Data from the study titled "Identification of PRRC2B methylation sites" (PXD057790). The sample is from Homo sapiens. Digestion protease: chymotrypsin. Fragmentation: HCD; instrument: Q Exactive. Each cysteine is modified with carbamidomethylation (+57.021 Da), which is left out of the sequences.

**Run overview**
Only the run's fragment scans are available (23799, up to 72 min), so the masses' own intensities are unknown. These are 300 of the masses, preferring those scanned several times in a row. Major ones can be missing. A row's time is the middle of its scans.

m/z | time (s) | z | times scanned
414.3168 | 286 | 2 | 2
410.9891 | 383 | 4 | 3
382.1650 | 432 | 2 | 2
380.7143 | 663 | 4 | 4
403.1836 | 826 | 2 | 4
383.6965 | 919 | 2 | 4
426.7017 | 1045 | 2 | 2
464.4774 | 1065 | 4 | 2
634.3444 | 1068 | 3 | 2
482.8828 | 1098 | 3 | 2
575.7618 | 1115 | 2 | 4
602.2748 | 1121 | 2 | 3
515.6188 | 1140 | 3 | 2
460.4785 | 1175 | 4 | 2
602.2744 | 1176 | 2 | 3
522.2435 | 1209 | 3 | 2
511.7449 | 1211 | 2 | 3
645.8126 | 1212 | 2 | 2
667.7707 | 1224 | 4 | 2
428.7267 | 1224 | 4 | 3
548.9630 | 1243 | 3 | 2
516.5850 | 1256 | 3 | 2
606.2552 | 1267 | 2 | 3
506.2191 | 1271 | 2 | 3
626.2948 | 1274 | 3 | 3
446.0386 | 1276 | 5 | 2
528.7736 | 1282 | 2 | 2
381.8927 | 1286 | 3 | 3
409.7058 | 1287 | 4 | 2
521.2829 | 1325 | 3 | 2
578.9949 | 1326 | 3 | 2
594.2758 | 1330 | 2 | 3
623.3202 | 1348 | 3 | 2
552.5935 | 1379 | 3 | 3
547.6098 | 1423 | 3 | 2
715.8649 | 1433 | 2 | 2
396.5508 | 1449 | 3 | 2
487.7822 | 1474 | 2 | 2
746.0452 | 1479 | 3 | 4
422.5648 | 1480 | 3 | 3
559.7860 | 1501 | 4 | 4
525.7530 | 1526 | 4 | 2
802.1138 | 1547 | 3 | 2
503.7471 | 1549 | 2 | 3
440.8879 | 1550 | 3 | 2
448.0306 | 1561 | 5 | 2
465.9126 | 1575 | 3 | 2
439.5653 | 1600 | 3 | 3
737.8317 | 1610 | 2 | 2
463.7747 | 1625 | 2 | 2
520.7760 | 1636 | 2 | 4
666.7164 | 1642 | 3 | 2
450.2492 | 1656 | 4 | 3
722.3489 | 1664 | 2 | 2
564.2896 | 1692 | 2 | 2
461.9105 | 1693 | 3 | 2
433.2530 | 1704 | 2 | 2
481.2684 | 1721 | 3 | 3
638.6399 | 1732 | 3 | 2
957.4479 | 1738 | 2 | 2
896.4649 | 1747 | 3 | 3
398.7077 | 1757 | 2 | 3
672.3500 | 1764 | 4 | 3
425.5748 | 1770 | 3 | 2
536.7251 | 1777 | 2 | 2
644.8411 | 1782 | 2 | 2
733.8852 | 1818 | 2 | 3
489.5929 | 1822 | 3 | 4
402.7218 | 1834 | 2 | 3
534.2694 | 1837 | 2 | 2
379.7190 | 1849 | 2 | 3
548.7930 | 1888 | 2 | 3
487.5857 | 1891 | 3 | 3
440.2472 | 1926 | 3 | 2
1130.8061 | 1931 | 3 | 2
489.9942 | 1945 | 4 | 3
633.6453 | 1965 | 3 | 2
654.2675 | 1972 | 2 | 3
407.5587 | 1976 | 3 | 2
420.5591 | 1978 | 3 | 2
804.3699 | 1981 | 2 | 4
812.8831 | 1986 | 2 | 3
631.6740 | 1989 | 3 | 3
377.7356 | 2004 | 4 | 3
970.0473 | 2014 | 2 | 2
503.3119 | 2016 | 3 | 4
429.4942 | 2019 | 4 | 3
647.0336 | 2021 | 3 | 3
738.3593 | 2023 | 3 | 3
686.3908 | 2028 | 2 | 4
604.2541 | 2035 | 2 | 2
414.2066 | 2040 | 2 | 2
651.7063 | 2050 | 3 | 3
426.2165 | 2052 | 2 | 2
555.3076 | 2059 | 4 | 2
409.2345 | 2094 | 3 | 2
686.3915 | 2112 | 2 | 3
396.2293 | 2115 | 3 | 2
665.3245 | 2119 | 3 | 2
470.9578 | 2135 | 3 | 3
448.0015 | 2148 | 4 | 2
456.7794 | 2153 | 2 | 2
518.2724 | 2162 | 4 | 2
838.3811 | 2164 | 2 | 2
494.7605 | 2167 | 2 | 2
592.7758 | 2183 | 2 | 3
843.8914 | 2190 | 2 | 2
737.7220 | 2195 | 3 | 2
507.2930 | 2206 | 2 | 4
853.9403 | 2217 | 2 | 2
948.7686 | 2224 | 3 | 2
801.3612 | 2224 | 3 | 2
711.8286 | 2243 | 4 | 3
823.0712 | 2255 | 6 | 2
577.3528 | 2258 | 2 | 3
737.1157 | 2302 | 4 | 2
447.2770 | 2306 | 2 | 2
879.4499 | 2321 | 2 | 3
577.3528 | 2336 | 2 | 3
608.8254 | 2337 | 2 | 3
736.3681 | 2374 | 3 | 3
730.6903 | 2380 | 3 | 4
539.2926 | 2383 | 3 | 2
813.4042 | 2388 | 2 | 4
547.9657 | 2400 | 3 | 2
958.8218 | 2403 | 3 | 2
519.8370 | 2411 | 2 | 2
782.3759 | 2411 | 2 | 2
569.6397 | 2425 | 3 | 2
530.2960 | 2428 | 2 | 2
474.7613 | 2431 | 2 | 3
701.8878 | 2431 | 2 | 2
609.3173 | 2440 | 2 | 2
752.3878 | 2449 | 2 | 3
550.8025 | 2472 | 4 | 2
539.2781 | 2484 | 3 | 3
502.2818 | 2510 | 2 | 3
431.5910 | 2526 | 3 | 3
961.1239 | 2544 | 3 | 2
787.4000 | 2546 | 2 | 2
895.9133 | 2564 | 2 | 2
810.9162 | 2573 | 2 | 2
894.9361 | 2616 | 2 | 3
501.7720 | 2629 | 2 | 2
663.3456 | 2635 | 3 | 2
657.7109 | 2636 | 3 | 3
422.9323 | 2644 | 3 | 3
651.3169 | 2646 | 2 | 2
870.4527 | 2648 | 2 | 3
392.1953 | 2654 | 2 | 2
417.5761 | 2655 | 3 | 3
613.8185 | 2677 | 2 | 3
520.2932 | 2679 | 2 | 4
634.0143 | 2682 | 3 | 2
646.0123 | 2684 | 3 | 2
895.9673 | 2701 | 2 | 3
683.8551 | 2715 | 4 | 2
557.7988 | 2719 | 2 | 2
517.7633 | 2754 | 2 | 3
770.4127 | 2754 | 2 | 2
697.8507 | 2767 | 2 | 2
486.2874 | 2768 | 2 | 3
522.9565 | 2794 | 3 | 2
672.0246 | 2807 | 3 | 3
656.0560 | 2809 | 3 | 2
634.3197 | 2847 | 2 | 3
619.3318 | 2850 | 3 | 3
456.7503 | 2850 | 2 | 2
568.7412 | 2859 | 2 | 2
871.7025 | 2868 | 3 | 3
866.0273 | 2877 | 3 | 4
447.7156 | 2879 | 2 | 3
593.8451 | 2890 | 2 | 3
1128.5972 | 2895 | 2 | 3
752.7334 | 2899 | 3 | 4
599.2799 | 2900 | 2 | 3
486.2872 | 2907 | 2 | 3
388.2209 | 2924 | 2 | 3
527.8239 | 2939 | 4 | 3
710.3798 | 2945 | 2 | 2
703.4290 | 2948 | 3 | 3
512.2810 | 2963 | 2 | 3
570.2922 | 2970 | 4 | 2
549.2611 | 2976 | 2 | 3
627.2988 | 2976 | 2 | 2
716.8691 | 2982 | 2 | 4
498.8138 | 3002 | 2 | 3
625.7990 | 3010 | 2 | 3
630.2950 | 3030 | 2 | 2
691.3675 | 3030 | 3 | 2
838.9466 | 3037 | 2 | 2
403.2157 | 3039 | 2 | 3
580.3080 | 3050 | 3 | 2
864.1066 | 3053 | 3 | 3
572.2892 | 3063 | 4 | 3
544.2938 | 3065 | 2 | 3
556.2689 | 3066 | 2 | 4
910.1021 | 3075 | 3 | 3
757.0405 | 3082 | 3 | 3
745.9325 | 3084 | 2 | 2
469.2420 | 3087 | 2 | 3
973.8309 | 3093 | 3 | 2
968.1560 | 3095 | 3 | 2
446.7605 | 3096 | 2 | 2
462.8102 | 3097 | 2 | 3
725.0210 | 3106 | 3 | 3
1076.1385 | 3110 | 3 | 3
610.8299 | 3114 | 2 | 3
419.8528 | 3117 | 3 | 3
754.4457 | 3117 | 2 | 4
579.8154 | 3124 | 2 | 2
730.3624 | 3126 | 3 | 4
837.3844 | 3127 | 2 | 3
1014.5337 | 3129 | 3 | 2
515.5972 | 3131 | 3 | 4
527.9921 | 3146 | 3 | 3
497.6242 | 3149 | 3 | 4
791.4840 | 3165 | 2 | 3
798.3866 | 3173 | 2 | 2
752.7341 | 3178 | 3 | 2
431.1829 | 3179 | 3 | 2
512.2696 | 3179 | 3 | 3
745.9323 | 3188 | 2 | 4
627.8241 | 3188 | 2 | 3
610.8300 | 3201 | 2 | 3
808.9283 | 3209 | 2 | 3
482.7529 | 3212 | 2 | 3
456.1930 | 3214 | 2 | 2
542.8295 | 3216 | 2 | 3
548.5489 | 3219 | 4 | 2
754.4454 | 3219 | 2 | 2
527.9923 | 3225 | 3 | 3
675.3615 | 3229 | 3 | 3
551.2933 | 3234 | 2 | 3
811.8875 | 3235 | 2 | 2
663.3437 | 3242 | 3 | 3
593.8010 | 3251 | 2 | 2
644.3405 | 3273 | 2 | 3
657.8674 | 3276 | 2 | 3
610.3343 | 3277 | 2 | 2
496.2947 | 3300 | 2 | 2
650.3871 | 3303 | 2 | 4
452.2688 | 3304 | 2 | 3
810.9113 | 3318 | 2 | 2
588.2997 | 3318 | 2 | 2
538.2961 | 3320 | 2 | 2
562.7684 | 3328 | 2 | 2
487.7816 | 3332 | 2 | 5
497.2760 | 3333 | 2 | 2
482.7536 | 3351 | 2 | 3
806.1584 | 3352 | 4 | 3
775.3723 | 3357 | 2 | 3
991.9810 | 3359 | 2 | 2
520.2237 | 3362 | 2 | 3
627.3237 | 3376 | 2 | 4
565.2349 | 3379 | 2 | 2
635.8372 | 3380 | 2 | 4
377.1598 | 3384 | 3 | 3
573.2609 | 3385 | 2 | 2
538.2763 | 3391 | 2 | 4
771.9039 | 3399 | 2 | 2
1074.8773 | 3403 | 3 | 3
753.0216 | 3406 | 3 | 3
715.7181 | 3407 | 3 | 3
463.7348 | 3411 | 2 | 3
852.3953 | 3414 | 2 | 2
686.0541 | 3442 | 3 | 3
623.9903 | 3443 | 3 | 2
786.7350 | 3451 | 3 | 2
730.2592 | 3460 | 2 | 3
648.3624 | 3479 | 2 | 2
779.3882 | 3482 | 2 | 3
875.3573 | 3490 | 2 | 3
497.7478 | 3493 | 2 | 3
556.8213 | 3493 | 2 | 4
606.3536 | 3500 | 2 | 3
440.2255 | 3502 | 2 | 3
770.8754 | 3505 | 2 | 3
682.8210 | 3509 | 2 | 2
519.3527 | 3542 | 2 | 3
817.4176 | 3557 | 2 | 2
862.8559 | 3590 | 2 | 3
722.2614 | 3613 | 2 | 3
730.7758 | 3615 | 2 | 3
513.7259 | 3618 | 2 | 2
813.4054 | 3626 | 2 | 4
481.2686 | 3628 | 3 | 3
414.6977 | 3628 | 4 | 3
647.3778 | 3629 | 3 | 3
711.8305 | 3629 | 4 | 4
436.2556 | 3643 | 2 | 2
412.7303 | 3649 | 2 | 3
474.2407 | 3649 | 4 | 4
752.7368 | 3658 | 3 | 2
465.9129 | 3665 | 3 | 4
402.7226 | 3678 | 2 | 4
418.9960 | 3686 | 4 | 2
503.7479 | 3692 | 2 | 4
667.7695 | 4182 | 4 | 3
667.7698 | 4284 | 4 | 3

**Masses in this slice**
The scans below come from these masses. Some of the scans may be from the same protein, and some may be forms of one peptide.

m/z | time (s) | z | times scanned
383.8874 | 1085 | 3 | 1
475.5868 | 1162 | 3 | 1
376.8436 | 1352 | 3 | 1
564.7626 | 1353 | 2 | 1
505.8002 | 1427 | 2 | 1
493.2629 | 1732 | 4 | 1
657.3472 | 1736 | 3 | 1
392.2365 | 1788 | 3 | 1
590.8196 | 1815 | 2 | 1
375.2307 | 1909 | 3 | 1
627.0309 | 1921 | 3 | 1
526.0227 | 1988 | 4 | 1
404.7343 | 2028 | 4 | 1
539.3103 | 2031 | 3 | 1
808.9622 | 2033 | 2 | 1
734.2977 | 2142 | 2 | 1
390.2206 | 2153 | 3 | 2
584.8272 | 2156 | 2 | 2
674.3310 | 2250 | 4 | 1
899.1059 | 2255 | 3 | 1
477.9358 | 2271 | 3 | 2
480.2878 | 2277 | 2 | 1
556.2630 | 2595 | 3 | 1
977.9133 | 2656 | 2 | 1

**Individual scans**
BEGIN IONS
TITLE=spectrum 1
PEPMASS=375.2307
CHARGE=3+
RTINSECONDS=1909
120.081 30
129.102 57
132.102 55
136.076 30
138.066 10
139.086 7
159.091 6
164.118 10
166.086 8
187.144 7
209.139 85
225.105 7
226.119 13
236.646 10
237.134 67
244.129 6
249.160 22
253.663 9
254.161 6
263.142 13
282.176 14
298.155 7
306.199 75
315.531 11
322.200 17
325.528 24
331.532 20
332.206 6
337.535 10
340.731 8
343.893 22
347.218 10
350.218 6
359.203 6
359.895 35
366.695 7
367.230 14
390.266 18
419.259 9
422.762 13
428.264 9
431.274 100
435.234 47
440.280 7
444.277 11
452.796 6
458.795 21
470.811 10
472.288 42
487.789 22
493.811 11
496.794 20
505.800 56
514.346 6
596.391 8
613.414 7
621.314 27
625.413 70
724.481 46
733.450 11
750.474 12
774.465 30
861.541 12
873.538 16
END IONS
Annotated peaks: 132.10: y1+, 263.14: y2+, 774.47: y6+, 444.28: y7++, 493.81: y8++, 237.13: b2+, 350.22: b3+, 253.66: b4++, 733.45: b6+, 367.23: b6++, 861.54: b7+, 431.27: b7++, 496.79: b8++, 332.21: b3-H2O+, 422.76: b7-NH3++, 487.79: b8-H2O++, 209.14: a2+
Assignment: HVIRINKML [very strong]

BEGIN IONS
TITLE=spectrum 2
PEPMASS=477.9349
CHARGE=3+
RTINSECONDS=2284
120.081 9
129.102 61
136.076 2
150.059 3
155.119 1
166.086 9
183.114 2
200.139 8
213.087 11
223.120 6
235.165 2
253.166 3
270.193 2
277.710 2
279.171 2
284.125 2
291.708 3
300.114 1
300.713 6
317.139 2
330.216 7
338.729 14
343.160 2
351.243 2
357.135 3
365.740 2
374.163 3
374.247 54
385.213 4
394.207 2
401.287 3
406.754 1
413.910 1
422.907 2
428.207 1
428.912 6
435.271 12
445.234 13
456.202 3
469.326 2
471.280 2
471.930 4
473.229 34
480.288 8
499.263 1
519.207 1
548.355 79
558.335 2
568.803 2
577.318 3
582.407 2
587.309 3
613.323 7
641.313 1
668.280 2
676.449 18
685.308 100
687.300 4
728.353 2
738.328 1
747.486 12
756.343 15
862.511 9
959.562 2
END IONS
Annotated peaks: 166.09: y1+, 279.17: y2+, 435.27: y3+, 548.36: y4+, 676.45: y5+, 338.73: y5++, 747.49: y6+, 374.25: y6++, 862.51: y7+, 959.56: y8+, 480.29: y8++, 558.34: y10++, 317.14: b2+, 374.16: b3+, 473.23: b4+, 685.31: b6+, 343.16: b6++, 756.34: b7+, 499.26: b9++, 577.32: b10++, 330.22: y5-NH3++, 471.28: y8-H2O++, 300.11: b2-NH3+, 357.14: b3-NH3+, 456.20: b4-NH3+, 668.28: b6-NH3+, 738.33: b7-H2O+, 568.80: b10-NH3++, 445.23: a4+, 728.35: a7+, 471.93: p-H2O+++, 200.14: internal AK, 213.09: internal PD, 270.19: internal IR, 284.13: internal PDA, 469.33: internal AKIR, 120.08: F immonium
Assignment: CRGVPDAKIRIF [very strong]

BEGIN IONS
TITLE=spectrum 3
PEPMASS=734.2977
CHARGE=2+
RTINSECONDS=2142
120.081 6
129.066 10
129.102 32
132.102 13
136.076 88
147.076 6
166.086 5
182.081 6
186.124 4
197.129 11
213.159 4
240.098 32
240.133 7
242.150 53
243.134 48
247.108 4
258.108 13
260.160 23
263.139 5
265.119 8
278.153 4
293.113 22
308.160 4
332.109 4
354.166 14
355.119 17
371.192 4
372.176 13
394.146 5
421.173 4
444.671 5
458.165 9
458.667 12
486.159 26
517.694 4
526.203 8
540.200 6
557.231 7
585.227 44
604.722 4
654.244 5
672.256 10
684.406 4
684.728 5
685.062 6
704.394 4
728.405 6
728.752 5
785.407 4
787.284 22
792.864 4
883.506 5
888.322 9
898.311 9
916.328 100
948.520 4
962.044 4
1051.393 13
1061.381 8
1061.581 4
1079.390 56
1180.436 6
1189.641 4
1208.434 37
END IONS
Annotated peaks: 132.10: y1+, 260.16: y2+, 355.12: b3+, 486.16: b4+, 585.23: b5+, 672.26: b6+, 787.28: b7+, 394.15: b7++, 916.33: b8+, 458.67: b8++, 1079.39: b9+, 540.20: b9++, 1208.43: b10+, 604.72: b10++, 242.15: y2-H2O+, 243.13: y2-NH3+, 371.19: y3-H2O+, 372.18: y3-NH3+, 654.24: b6-H2O+, 898.31: b8-H2O+, 1061.38: b9-H2O+, 458.17: a4+, 557.23: a5+, 1051.39: a9+, 1180.44: a10+, 240.10: internal EQ-H2O, 258.11: internal EQ, 265.12: internal EY-CO, 293.11: internal EY, 332.11: internal SDE, 421.17: internal YEQ, 136.08: Y immonium
Assignment: CGHMVSDEYEQL [very strong]

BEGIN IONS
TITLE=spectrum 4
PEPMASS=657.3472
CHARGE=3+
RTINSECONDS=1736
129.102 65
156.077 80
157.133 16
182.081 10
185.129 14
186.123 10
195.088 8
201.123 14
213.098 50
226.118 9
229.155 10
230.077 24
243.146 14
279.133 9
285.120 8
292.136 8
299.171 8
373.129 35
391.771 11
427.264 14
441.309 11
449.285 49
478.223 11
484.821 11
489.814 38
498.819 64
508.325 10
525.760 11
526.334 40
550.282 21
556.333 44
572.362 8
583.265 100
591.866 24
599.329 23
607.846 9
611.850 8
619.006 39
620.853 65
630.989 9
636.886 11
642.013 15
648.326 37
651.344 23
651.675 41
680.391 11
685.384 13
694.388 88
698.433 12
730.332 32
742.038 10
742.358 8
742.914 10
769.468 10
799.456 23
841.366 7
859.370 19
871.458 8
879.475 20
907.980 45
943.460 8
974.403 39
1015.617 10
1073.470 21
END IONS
Annotated peaks: 156.08: y1+, 213.10: y2+, 373.13: y3+, 583.27: y5+, 292.14: y5++, 730.33: y6+, 859.37: y7+, 974.40: y8+, 1073.47: y9+, 871.46: y15++, 619.01: y16+++, 698.43: b6+, 769.47: b7+, 449.29: b8++, 498.82: b9++, 556.33: b10++, 620.85: b11++, 694.39: b12++, 742.91: b13++, 799.46: b14++, 879.48: b15++, 907.98: b16++, 195.09: y2-H2O+, 841.37: y7-H2O+, 489.81: b9-H2O++, 611.85: b11-H2O++, 685.38: b12-H2O++, 201.12: a2+, 651.34: p-H2O+++, 651.68: p-NH3+++
Assignment: DLGRKKAKVDEFPLCGH [very strong]

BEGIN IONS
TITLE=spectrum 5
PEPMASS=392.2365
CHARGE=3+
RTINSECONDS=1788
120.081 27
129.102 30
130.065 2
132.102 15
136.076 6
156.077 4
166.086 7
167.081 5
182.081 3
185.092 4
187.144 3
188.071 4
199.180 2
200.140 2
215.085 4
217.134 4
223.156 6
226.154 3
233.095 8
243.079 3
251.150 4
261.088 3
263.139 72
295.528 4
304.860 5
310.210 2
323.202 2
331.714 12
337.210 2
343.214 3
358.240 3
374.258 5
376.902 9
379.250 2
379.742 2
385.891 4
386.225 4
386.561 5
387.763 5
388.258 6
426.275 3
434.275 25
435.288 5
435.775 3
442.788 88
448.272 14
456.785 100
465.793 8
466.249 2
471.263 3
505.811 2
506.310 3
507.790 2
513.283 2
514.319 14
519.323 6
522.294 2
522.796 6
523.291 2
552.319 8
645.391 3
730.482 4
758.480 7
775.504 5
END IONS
Annotated peaks: 166.09: y1+, 263.14: y2+, 513.28: y4+, 519.32: y8++, 251.15: b2+, 331.71: b5++, 775.50: b6+, 388.26: b6++, 456.79: b7++, 645.39: b5-NH3+, 323.20: b5-NH3++, 758.48: b6-NH3+, 379.74: b6-NH3++, 448.27: b7-NH3++, 223.16: a2+, 386.56: p-NH3+++, 120.08: F immonium
Assignment: HIRVRLHPF [very strong]

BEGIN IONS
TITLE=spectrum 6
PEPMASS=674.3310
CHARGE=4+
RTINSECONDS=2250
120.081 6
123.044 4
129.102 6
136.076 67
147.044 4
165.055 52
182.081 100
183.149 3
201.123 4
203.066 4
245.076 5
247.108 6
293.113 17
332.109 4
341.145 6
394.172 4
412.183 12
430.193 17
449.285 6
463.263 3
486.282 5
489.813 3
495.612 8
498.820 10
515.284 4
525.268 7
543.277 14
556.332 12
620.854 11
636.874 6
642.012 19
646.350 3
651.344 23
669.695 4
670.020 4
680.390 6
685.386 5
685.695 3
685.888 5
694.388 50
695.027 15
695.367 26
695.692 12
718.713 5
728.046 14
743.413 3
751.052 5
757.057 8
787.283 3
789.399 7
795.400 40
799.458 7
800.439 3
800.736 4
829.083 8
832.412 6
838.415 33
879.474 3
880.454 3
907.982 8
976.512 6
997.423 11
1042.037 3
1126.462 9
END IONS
Compared with scan 4, the neutral mass is about 724.28 Da heavier. Shared peaks include scan 4's b8++, b9++, b10++, b11++, b12++, b14++, b15++ and b16++.
Annotated peaks: 182.08: y1+, 449.29: b8++, 498.82: b9++, 556.33: b10++, 620.85: b11++, 694.39: b12++, 463.26: b12+++, 495.61: b13+++, 799.46: b14++, 879.47: b15++, 907.98: b16++, 976.51: b17++, 651.34: b17+++, 1042.04: b18++, 695.03: b18+++, 728.05: b19+++, 757.06: b20+++, 795.40: b21+++, 838.42: b22+++, 293.11: y2-H2O+, 489.81: b9-H2O++, 685.39: b12-H2O++, 201.12: a2+, 203.07: internal SD, 245.08: internal DE, 332.11: internal SDE, 120.08: F immonium, 136.08: Y immonium, 685.89: b12-H2O++ isotope, 695.37: b18+++ isotope
Assignment: DLGRKKAKVDEFPLCGHMVSDEY [very strong]

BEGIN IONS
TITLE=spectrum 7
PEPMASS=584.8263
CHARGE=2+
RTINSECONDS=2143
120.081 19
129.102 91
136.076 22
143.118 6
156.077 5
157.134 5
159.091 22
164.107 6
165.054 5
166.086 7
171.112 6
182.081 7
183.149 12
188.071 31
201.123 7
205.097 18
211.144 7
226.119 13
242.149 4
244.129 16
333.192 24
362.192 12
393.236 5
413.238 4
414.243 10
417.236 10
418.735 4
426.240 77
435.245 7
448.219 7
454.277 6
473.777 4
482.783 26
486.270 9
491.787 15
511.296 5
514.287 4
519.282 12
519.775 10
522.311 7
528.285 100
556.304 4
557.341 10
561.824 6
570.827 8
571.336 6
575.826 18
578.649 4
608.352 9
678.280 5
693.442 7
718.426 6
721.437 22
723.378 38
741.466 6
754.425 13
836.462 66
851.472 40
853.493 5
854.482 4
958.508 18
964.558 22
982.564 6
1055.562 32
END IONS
Annotated peaks: 205.10: y1+, 333.19: y2+, 448.22: y3+, 958.51: y8+, 1055.56: y9+, 528.29: y9++, 211.14: b2+, 454.28: b4+, 511.30: b5+, 608.35: b6+, 721.44: b7+, 836.46: b8+, 418.74: b8++, 964.56: b9+, 482.78: b9++, 519.28: y9-H2O++, 519.78: y9-NH3++, 473.78: b9-H2O++, 183.15: a2+, 693.44: a7+, 575.83: p-H2O++, 244.13: internal DK, 159.09: W immonium
Assignment: IPSRGPLDKW [very strong]

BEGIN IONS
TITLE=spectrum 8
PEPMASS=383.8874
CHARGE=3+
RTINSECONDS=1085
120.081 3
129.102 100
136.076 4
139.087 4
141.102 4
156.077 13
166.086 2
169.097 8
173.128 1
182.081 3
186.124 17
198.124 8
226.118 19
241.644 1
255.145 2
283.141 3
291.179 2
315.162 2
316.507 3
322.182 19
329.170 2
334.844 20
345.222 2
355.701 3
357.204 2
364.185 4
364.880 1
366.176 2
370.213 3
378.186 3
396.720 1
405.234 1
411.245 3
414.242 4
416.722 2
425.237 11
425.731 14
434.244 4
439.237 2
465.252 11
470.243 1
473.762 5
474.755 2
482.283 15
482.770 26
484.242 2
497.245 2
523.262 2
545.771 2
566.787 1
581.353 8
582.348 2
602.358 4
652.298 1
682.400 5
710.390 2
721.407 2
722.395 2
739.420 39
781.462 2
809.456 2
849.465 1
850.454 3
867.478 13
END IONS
Annotated peaks: 156.08: y1+, 255.15: y2+, 411.25: y3+, 482.28: y4+, 241.64: y4++, 581.35: y5+, 291.18: y5++, 682.40: y6+, 867.48: y8+, 434.24: y8++, 482.77: y9++, 322.18: y9+++, 364.88: y10+++, 186.12: b2+, 370.21: b8++, 465.25: y4-NH3+, 849.47: y8-H2O+, 850.45: y8-NH3+, 425.24: y8-H2O++, 425.73: y8-NH3++, 473.76: y9-H2O++, 169.10: b2-NH3+, 226.12: b5-NH3++, 283.14: internal PQG
Assignment: GKPQGTVARVH [very strong]

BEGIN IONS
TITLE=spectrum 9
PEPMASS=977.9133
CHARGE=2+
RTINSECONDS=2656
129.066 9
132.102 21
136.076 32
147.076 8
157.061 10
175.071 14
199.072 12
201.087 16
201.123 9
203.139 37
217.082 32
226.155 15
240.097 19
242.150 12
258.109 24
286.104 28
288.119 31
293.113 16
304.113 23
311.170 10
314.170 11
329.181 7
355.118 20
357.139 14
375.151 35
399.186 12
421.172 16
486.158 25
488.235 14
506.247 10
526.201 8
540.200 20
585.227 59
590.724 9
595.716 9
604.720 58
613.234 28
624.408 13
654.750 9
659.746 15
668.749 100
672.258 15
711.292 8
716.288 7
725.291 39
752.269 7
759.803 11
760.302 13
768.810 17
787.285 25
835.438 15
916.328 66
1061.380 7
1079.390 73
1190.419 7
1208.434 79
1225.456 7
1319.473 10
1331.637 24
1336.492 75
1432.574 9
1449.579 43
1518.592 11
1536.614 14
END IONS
Relative to scan 3, this peptide measures about 487.23 Da heavier. The peaks in common include that scan's b6+, b7+, b8+, b9+, b9++, b10+, b10++ and y1+.
Annotated peaks: 132.10: y1+, 203.14: y2+, 506.25: y5+, 355.12: b3+, 486.16: b4+, 585.23: b5+, 672.26: b6+, 787.29: b7+, 916.33: b8+, 1079.39: b9+, 540.20: b9++, 1208.43: b10+, 604.72: b10++, 1336.49: b11+, 668.75: b11++, 1449.58: b12+, 725.29: b12++, 1536.61: b13+, 768.81: b13++, 314.17: y3-H2O+, 488.24: y5-H2O+, 1061.38: b9-H2O+, 1190.42: b10-H2O+, 595.72: b10-H2O++, 1319.47: b11-NH3+, 659.75: b11-H2O++, 716.29: b12-H2O++, 1518.59: b13-H2O+, 759.80: b13-H2O++, 760.30: b13-NH3++, 147.08: internal SS-CO, 157.06: internal SS-H2O, 175.07: internal SS, 199.07: internal SE-H2O, 201.09: internal EA, 201.12: internal LS, 217.08: internal SE, 240.10: internal EQ-H2O, 242.15: internal QL, 258.11: internal EQ, 286.10: internal SSE-H2O, 288.12: internal SEA, 293.11: internal EY, 304.11: internal SSE, 311.17: internal QLS-H2O, 329.18: internal QLS, 375.15: internal SSEA, 421.17: internal YEQ, 136.08: Y immonium
Assignment: CGHMVSDEYEQLSSEAL [very strong]

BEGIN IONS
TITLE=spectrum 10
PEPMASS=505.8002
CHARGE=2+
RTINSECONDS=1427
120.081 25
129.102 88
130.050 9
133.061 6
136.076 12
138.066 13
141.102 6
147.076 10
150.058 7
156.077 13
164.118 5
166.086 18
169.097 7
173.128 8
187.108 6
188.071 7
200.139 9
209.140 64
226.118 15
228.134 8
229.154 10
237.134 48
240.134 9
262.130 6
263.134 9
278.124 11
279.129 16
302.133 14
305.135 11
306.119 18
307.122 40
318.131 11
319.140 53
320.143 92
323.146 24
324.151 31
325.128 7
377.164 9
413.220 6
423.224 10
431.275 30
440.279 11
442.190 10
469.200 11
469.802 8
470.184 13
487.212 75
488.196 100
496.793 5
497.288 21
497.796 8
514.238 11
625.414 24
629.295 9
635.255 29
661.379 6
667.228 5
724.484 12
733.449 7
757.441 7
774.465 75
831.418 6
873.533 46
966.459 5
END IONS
Compared with scan 1, the neutral mass is about 113.08 Da lighter. The peaks in common include scan 1's b2+, b6+ and b7++. Shifted by that mass: that scan's y2+ to 150.06 (y1+ here), y6+ to 661.38 (y5+ here).
Annotated peaks: 150.06: y1+, 661.38: y5+, 774.47: y6+, 873.53: y7+, 237.13: b2+, 733.45: b6+, 431.28: b7++, 757.44: y6-NH3+, 209.14: a2+, 496.79: p-H2O++, 497.29: p-NH3++
Assignment: HVIRINKM [very strong]

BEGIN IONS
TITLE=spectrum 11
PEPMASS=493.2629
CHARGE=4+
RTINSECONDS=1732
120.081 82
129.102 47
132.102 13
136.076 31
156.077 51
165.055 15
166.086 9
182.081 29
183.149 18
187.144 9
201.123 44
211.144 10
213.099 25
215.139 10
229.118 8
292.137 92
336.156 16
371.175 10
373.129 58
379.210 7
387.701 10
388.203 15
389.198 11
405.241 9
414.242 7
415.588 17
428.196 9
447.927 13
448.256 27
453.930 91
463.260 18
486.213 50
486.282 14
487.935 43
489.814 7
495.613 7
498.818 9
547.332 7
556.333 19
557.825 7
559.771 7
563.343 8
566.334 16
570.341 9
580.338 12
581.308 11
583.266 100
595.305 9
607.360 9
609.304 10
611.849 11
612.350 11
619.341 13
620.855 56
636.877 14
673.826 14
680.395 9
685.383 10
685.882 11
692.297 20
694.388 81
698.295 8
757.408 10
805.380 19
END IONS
Same neutral mass as scan 4, at another charge and at about the same time. Shared peaks include scan 4's b10++, b11++, b12++, y1+, y2+, y3+, y5+ and y5++.
Annotated peaks: 156.08: y1+, 213.10: y2+, 373.13: y3+, 486.21: y4+, 583.27: y5+, 292.14: y5++, 581.31: y15+++, 229.12: b2+, 570.34: b5+, 498.82: b9++, 556.33: b10++, 620.86: b11++, 414.24: b11+++, 694.39: b12++, 463.26: b12+++, 495.61: b13+++, 489.81: b9-H2O++, 547.33: b10-H2O++, 611.85: b11-H2O++, 685.38: b12-H2O++, 685.88: b12-NH3++, 201.12: a2+, 183.15: internal PL-CO, 211.14: internal PL, 371.18: internal PLC, 428.20: internal PLCG, 120.08: F immonium, 612.35: b11-H2O++ isotope
Assignment: DLGRKKAKVDEFPLCGH [very strong]

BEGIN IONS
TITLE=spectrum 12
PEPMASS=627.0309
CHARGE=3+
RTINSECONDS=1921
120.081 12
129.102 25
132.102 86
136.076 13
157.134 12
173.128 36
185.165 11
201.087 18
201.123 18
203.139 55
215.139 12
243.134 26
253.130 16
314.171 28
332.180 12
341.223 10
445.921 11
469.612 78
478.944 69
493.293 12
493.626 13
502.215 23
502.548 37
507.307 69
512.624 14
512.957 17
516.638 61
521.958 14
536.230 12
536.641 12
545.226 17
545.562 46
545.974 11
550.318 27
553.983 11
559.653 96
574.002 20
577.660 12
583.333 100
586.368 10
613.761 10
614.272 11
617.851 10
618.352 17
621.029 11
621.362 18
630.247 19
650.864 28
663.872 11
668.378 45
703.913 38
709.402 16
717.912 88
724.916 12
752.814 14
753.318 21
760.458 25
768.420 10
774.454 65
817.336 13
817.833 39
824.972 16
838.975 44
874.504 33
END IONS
Annotated peaks: 132.10: y1+, 203.14: y2+, 332.18: y3+, 201.12: b2+, 586.37: b5+, 668.38: b11++, 717.91: b12++, 774.45: b13++, 838.98: b14++, 314.17: y3-H2O+, 341.22: b6-H2O++, 709.40: b12-NH3++, 173.13: a2+, 621.03: p-H2O+++, 621.36: p-H2O+++ isotope
Assignment: SIRTKLQNKEHVIEAL [strong]

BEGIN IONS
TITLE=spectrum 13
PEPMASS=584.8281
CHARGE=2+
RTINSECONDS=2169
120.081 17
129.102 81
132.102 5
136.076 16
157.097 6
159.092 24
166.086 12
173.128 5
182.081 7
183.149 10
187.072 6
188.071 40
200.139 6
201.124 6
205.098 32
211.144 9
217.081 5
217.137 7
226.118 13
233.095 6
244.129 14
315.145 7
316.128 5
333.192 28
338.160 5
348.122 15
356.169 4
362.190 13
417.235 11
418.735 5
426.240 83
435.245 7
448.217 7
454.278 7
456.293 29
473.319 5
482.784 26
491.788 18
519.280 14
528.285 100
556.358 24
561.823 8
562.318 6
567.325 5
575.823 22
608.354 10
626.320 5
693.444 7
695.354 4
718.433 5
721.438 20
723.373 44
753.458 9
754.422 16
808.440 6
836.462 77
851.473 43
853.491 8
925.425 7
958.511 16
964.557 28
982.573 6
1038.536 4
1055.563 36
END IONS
The same precursor as scan 7 and at about the same time. Recurring here: that scan's b9+, b9++, y1+, y2+, y3+, y8+, y9+ and y9++.
Annotated peaks: 205.10: y1+, 333.19: y2+, 448.22: y3+, 958.51: y8+, 1055.56: y9+, 528.29: y9++, 211.14: b2+, 454.28: b4+, 608.35: b6+, 721.44: b7+, 836.46: b8+, 418.74: b8++, 964.56: b9+, 482.78: b9++, 1038.54: y9-NH3+, 519.28: y9-H2O++, 183.15: a2+, 693.44: a7+, 575.82: p-H2O++, 244.13: internal DK, 159.09: W immonium
Assignment: IPSRGPLDKW [very strong]

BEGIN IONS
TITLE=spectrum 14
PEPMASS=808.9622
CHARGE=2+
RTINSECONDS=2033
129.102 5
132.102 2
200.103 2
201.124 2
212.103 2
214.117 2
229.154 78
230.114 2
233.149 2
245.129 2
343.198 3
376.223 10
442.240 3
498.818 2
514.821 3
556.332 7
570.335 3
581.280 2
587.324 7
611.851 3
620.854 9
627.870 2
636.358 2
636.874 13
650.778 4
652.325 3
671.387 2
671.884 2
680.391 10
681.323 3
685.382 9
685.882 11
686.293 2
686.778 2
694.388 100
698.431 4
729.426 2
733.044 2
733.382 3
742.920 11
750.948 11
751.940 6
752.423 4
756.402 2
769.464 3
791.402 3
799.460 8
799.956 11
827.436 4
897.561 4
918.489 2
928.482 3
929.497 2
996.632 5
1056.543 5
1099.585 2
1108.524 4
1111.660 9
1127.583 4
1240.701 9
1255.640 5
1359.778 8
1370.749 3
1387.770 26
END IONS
Annotated peaks: 132.10: y1+, 229.15: y2+, 376.22: y3+, 918.49: y8+, 750.95: y13++, 442.24: b4+, 570.34: b5+, 698.43: b6+, 769.46: b7+, 897.56: b8+, 996.63: b9+, 498.82: b9++, 1111.66: b10+, 556.33: b10++, 1240.70: b11+, 620.85: b11++, 1387.77: b12+, 694.39: b12++, 742.92: b13++, 611.85: b11-H2O++, 1370.75: b12-NH3+, 685.38: b12-H2O++, 201.12: a2+, 1359.78: a12+, 799.46: p-H2O++, 799.96: p-NH3++, 245.13: internal FP, 343.20: internal KVD, 685.88: b12-H2O++ isotope
Assignment: DLGRKKAKVDEFPL with an M+1 precursor [very strong]

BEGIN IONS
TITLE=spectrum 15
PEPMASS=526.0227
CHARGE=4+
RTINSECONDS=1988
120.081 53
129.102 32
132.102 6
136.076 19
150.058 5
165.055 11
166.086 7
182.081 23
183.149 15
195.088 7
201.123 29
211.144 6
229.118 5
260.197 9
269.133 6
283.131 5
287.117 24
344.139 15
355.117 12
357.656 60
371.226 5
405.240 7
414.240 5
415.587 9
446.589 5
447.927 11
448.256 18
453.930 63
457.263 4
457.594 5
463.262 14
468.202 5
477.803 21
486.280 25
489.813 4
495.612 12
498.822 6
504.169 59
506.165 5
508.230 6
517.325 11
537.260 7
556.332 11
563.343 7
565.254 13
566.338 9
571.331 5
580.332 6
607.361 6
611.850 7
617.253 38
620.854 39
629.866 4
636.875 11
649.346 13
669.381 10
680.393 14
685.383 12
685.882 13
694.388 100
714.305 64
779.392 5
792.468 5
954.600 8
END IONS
Compared with scan 11, this peptide measures about 131.04 Da heavier. Shared peaks include scan 11's b2+, b9++, b10++, b11++, b11+++, b12++, b12+++ and b13+++. Moved by the same mass: that scan's y1+ to 287.12 (y2+ here), y2+ to 344.14 (y3+ here), y3+ to 504.17 (y4+ here), y4+ to 617.25 (y5+ here), y5+ to 714.31 (y6+ here).
Annotated peaks: 150.06: y1+, 287.12: y2+, 344.14: y3+, 504.17: y4+, 617.25: y5+, 714.31: y6+, 357.66: y6++, 229.12: b2+, 498.82: b9++, 556.33: b10++, 371.23: b10+++, 620.85: b11++, 414.24: b11+++, 694.39: b12++, 463.26: b12+++, 495.61: b13+++, 489.81: b9-H2O++, 611.85: b11-H2O++, 685.38: b12-H2O++, 201.12: a2+, 183.15: internal PL-CO, 195.09: internal GH, 211.14: internal PL, 355.12: internal CGH, 468.20: internal LCGH, 565.25: internal PLCGH, 120.08: F immonium, 685.88: b12-H2O++ isotope
Assignment: DLGRKKAKVDEFPLCGHM [very strong]

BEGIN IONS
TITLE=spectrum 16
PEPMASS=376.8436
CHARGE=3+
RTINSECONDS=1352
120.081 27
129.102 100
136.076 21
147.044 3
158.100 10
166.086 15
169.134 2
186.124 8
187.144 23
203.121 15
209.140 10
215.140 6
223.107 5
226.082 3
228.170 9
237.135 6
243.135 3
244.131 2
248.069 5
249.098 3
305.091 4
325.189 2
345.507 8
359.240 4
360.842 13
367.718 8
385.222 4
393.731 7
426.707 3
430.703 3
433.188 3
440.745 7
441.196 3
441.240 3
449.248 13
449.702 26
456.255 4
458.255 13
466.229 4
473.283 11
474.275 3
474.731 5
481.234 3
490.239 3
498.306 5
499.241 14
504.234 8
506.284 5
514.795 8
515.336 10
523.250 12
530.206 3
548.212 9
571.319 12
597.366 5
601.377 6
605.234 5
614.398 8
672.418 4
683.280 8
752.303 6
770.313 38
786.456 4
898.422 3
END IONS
Annotated peaks: 166.09: y1+, 223.11: y2+, 466.23: y4+, 523.25: y5+, 683.28: y6+, 770.31: y7+, 449.70: y8++, 499.24: y9++, 752.30: y7-H2O+, 441.20: y8-NH3++, 490.24: y9-H2O++, 203.12: a2+, 305.09: internal SCG, 433.19: internal KSCG, 120.08: F immonium
Assignment: MVKSCGKDGF [very strong]

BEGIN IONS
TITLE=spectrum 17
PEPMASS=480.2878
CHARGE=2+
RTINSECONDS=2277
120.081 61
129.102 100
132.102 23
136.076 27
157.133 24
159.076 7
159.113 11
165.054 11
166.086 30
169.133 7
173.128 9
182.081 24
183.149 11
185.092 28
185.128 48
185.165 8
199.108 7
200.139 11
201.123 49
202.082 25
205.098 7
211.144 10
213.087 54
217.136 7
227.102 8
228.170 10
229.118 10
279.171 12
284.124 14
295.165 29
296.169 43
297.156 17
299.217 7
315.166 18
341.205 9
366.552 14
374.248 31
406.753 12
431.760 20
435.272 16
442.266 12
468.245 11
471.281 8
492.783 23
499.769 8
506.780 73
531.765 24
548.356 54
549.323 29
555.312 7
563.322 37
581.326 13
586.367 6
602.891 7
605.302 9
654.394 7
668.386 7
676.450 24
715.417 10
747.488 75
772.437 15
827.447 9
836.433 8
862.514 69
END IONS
Relative to scan 2, this peptide measures about 472.22 Da lighter. Recurring here: that scan's y1+, y2+, y3+, y4+, y5+, y6+, y6++ and y7+. Shifted by that mass, divided by the ion's charge: scan 2's b6+ to 213.09 (b2+ here), b7+ to 284.12 (b3+ here), b10++ to 341.21 (b6++ here).
Annotated peaks: 166.09: y1+, 279.17: y2+, 435.27: y3+, 548.36: y4+, 676.45: y5+, 747.49: y6+, 374.25: y6++, 862.51: y7+, 431.76: y7++, 213.09: b2+, 284.12: b3+, 341.21: b6++, 185.09: a2+, 471.28: p-H2O++, 315.17: internal DAK, 120.08: F immonium
Assignment: PDAKIRIF [very strong]

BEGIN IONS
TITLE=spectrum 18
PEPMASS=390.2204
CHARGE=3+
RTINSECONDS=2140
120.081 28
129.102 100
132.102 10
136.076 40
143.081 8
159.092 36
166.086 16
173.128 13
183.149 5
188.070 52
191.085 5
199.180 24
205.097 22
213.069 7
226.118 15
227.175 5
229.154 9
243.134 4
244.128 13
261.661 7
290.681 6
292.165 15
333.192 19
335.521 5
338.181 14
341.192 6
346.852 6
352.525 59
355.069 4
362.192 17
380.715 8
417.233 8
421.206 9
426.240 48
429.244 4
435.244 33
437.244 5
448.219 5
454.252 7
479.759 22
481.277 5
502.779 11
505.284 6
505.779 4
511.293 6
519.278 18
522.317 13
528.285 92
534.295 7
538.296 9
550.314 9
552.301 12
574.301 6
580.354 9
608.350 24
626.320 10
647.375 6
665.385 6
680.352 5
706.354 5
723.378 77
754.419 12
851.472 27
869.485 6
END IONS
The same neutral mass as scan 7, at another charge and at about the same time. The peaks in common include that scan's b5+, b6+, y1+, y2+, y3+ and y9++.
Annotated peaks: 205.10: y1+, 333.19: y2+, 448.22: y3+, 479.76: y8++, 528.29: y9++, 352.53: y9+++, 511.29: b5+, 608.35: b6+, 519.28: y9-H2O++, 183.15: a2+, 580.35: a6+, 341.19: internal PSR, 159.09: W immonium
Assignment: IPSRGPLDKW [very strong]

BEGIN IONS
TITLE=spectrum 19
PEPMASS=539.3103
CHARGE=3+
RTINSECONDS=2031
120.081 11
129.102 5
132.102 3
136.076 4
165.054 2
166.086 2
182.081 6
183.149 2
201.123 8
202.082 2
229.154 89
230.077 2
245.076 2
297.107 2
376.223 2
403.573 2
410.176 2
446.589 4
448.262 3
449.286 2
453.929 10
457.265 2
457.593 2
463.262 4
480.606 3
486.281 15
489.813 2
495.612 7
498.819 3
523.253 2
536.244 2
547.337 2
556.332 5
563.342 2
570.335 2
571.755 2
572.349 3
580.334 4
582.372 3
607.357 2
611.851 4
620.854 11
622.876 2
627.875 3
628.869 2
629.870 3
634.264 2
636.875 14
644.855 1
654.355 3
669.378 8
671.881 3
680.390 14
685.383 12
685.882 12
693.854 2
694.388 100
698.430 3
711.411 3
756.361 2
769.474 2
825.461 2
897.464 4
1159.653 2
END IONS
Compared with scan 4, this peptide measures about 354.11 Da lighter. Recurring here: that scan's b6+, b7+, b8++, b9++, b10++, b11++ and b12++. Shifted by that mass: that scan's y5+ to 229.15 (y2+ here), y6+ to 376.22 (y3+ here).
Annotated peaks: 132.10: y1+, 229.15: y2+, 376.22: y3+, 570.34: b5+, 698.43: b6+, 769.47: b7+, 449.29: b8++, 498.82: b9++, 556.33: b10++, 620.85: b11++, 694.39: b12++, 489.81: b9-H2O++, 611.85: b11-H2O++, 685.38: b12-H2O++, 201.12: a2+, 245.08: internal DE, 120.08: F immonium, 685.88: b12-H2O++ isotope
Assignment: DLGRKKAKVDEFPL [very strong]

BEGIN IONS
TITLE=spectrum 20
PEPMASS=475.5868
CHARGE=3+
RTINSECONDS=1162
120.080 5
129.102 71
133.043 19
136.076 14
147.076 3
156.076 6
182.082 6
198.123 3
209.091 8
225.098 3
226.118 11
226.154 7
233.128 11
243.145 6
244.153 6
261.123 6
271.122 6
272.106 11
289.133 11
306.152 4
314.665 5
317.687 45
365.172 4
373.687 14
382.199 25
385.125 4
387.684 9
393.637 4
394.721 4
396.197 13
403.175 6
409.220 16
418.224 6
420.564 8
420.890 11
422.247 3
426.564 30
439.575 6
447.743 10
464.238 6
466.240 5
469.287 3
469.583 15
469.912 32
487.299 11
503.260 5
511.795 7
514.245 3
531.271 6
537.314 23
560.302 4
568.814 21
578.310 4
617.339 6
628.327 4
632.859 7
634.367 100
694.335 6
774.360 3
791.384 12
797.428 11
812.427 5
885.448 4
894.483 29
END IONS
Annotated peaks: 409.22: y3+, 537.31: y4+, 634.37: y5+, 317.69: y5++, 797.43: y6+, 894.48: y7+, 447.74: y7++, 511.80: y8++, 568.81: y9++, 632.86: y10++, 422.25: y10+++, 289.13: b2+, 403.18: b3+, 531.27: b4+, 628.33: b5+, 314.67: b5++, 791.38: b6+, 396.20: b6++, 617.34: y5-NH3+, 560.30: y9-NH3++, 271.12: b2-H2O+, 272.11: b2-NH3+, 514.25: b4-NH3+, 306.15: b5-NH3++, 774.36: b6-NH3+, 387.68: b6-NH3++, 133.04: a1+, 469.58: p-H2O+++, 469.91: p-NH3+++, 226.15: internal KP, 233.13: internal PY-CO, 243.15: internal KN, 261.12: internal PY, 469.29: internal PKSR, 503.26: internal NKPY, 120.08: F immonium, 136.08: Y immonium
Assignment: CKNKPYPKSRF [very strong]

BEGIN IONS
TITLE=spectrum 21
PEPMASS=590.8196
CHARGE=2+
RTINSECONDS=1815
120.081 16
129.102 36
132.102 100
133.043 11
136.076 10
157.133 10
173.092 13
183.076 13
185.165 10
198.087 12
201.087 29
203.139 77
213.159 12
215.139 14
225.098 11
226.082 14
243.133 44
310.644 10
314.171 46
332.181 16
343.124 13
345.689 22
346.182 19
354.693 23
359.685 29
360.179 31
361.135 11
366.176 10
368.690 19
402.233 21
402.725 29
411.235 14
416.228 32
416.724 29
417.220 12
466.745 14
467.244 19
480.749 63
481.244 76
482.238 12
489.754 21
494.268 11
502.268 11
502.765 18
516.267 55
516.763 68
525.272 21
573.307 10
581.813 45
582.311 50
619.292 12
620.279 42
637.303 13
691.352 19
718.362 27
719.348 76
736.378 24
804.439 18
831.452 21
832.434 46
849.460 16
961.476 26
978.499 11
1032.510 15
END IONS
Compared with scan 12, the neutral mass is about 698.45 Da lighter. Shared peaks include scan 12's y1+, y2+ and y3+. Shifted by that mass, divided by the ion's charge: that scan's b12++ to 368.69 (b6++ here), b14++ to 489.75 (b8++ here).
Annotated peaks: 132.10: y1+, 203.14: y2+, 332.18: y3+, 637.30: b5+, 736.38: b6+, 368.69: b6++, 849.46: b7+, 978.50: b8+, 489.75: b8++, 525.27: b9++, 314.17: y3-H2O+, 225.10: b2-H2O+, 226.08: b2-NH3+, 482.24: b4-H2O+, 619.29: b5-H2O+, 620.28: b5-NH3+, 310.64: b5-NH3++, 718.36: b6-H2O+, 719.35: b6-NH3+, 359.69: b6-H2O++, 360.18: b6-NH3++, 831.45: b7-H2O+, 832.43: b7-NH3+, 416.23: b7-H2O++, 961.48: b8-NH3+, 480.75: b8-H2O++, 481.24: b8-NH3++, 1032.51: b9-NH3+, 516.27: b9-H2O++, 516.76: b9-NH3++, 581.81: p-H2O++, 582.31: p-NH3++, 173.09: internal EA-CO, 183.08: internal EA-H2O, 185.17: internal VI-CO, 201.09: internal EA, 213.16: internal VI, 215.14: internal IE-CO, 243.13: internal IE, 366.18: internal EHV, 494.27: internal KEHV
Assignment: QNKEHVIEAL [very strong]

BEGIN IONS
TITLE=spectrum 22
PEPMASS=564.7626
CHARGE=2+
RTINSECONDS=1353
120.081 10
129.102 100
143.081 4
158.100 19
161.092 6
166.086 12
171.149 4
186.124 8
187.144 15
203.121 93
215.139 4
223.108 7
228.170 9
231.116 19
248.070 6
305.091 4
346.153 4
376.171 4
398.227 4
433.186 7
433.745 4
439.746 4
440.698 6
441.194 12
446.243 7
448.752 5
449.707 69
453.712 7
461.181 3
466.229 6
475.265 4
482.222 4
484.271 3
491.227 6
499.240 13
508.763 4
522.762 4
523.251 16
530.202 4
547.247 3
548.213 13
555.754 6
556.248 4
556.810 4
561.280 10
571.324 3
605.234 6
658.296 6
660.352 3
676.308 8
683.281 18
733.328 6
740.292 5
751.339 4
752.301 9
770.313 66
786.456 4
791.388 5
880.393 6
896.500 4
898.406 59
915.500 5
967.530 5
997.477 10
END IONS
The same neutral mass as scan 16, at another charge and at about the same time. Recurring here: that scan's y1+, y2+, y4+, y5+, y6+, y7+, y8++ and y9++.
Annotated peaks: 166.09: y1+, 223.11: y2+, 466.23: y4+, 523.25: y5+, 683.28: y6+, 770.31: y7+, 898.41: y8+, 449.71: y8++, 997.48: y9+, 499.24: y9++, 231.12: b2+, 446.24: b4+, 791.39: b7+, 453.71: b8++, 482.22: b9++, 752.30: y7-H2O+, 880.39: y8-H2O+, 440.70: y8-H2O++, 441.19: y8-NH3++, 203.12: a2+, 555.75: p-H2O++, 556.25: p-NH3++, 186.12: internal GK, 228.17: internal VK, 248.07: internal SC, 305.09: internal SCG, 346.15: internal CGK, 433.19: internal KSCG, 461.18: internal CGKD, 120.08: F immonium
Assignment: MVKSCGKDGF [very strong]

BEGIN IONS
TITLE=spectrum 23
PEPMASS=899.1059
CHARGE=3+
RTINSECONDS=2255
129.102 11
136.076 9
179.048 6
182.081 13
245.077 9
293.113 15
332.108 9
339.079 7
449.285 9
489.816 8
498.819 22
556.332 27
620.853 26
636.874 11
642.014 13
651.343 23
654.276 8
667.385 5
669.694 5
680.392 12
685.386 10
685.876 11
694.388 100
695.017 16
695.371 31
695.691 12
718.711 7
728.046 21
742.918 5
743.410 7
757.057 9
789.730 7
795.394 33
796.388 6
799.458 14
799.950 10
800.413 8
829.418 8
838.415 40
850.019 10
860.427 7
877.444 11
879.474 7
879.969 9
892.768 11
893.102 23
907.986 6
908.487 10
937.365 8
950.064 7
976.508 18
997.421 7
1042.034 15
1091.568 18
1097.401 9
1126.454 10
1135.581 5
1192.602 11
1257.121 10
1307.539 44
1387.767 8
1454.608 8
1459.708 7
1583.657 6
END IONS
Annotated peaks: 182.08: y1+, 937.37: y8+, 1097.40: y9+, 1307.54: y11+, 654.28: y11++, 1454.61: y12+, 1583.66: y13+, 860.43: y22+++, 449.29: b8++, 498.82: b9++, 556.33: b10++, 620.85: b11++, 1387.77: b12+, 694.39: b12++, 742.92: b13++, 799.46: b14++, 879.47: b15++, 907.99: b16++, 976.51: b17++, 1042.03: b18++, 1091.57: b19++, 1192.60: b21++, 1257.12: b22++, 293.11: y2-H2O+, 489.82: b9-H2O++, 685.39: b12-H2O++, 685.88: b12-NH3++, 892.77: p-H2O+++, 893.10: p-NH3+++, 245.08: internal DE, 332.11: internal SDE, 136.08: Y immonium, 879.97: b15++ isotope, 908.49: b16++ isotope
Assignment: DLGRKKAKVDEFPLCGHMVSDEY with an M+1 precursor [very strong]

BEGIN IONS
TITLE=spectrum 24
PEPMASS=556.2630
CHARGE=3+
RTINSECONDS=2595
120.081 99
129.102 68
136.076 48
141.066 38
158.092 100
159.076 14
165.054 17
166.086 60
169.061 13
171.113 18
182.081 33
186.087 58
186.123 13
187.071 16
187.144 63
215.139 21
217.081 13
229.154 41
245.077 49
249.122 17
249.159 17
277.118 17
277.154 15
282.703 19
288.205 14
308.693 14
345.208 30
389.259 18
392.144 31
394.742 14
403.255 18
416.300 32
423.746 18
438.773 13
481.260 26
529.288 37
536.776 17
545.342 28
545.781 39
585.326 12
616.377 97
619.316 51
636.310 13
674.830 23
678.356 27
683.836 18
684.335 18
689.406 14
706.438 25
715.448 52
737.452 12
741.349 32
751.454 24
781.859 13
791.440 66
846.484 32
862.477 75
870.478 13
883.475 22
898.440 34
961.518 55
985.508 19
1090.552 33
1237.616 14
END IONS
Annotated peaks: 288.21: y2+, 416.30: y3+, 545.34: y4+, 616.38: y5+, 308.69: y5++, 715.45: y6+, 846.48: y7+, 423.75: y7++, 961.52: y8+, 481.26: y8++, 1090.55: y9+, 545.78: y9++, 1237.62: y10+, 619.32: y10++, 683.84: y11++, 741.35: y12++, 186.09: b2+, 536.78: y9-H2O++, 674.83: y11-H2O++, 169.06: b2-NH3+, 158.09: a2+, 159.08: internal AD-CO, 171.11: internal VA, 187.07: internal AD, 217.08: internal DE-CO, 245.08: internal DE, 249.12: internal EF-CO, 277.12: internal EF, 392.14: internal DEF, 120.08: F immonium, 684.34: y11++ isotope
Assignment: NADEFEDMVAEKRL [very strong]
Probable co-eluting peptide: KRPPINVAIDRGLAF (3+), giving 166.09: y1+, 678.36: y6+, 706.44: b6+, 791.44: y7+, 862.48: y8+

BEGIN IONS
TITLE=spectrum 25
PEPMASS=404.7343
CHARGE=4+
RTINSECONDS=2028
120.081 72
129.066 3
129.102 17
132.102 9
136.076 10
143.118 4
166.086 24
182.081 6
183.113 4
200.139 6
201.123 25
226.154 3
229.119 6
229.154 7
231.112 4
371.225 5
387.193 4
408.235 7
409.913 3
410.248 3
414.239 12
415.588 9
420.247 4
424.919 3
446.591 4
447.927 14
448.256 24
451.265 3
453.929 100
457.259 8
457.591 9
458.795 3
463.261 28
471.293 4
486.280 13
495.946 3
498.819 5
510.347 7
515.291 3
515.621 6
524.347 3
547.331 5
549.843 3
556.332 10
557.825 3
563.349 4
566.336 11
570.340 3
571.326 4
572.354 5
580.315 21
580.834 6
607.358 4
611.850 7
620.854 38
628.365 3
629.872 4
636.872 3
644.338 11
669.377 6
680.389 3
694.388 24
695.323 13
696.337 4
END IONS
The same neutral mass as scan 19, in a different charge state and at about the same time. The peaks in common include that scan's b5+, b9++, b10++, b11++, b12++, y1+ and y2+.
Annotated peaks: 132.10: y1+, 229.15: y2+, 229.12: b2+, 570.34: b5+, 498.82: b9++, 556.33: b10++, 371.23: b10+++, 620.85: b11++, 414.24: b11+++, 694.39: b12++, 463.26: b12+++, 547.33: b10-H2O++, 611.85: b11-H2O++, 201.12: a2+, 120.08: F immonium
Assignment: DLGRKKAKVDEFPL [very strong]

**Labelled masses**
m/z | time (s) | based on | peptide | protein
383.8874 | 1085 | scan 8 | GKPQGTVARVH | RPL10 (or a close relative)
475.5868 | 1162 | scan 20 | CKNKPYPKSRF | RPL10 (or a close relative)
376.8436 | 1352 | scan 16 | MVKSCGKDGF | RPL10
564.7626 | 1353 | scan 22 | MVKSCGKDGF | RPL10
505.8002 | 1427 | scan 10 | HVIRINKM | RPL10 (or a close relative)
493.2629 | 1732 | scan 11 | DLGRKKAKVDEFPLCGH | RPL10
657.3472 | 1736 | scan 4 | DLGRKKAKVDEFPLCGH | RPL10
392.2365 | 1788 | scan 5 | HIRVRLHPF | RPL10
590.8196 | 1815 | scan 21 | QNKEHVIEAL | RPL10
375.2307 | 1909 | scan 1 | HVIRINKML | RPL10 (or a close relative)
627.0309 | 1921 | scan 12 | SIRTKLQNKEHVIEAL | RPL10
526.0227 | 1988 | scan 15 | DLGRKKAKVDEFPLCGHM | RPL10
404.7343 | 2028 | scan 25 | DLGRKKAKVDEFPL | RPL10 (or a close relative)
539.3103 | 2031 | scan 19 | DLGRKKAKVDEFPL | RPL10 (or a close relative)
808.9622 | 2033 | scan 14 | DLGRKKAKVDEFPL with an M+1 precursor | RPL10 (or a close relative)
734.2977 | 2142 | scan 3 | CGHMVSDEYEQL | RPL10
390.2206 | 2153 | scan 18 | IPSRGPLDKW | RPL10
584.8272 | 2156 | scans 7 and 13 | IPSRGPLDKW | RPL10
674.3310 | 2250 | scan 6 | DLGRKKAKVDEFPLCGHMVSDEY | RPL10
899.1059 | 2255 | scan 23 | DLGRKKAKVDEFPLCGHMVSDEY with an M+1 precursor | RPL10
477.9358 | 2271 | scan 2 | CRGVPDAKIRIF | RPL10 (or a close relative)
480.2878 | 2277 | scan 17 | PDAKIRIF | RPL10 (or a close relative)
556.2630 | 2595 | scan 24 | NADEFEDMVAEKRL | RPL10
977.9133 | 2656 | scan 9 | CGHMVSDEYEQLSSEAL | RPL10

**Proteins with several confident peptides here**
- Scans 1, 2, 3, 4, 5, 6, 7, 8, 9, 10, 11, 12, 13, 14, 15, 16, 17, 18, 19, 20, 21, 22, 23, 24 and 25: 18 peptides of Large ribosomal subunit protein uL16 (RPL10, P27635). These scans cover residues 12-65, 76-103, 120-130, 137-152, 177-190 and 200-209 of its 214 residues. 7 of the peptides could also come from a close relative.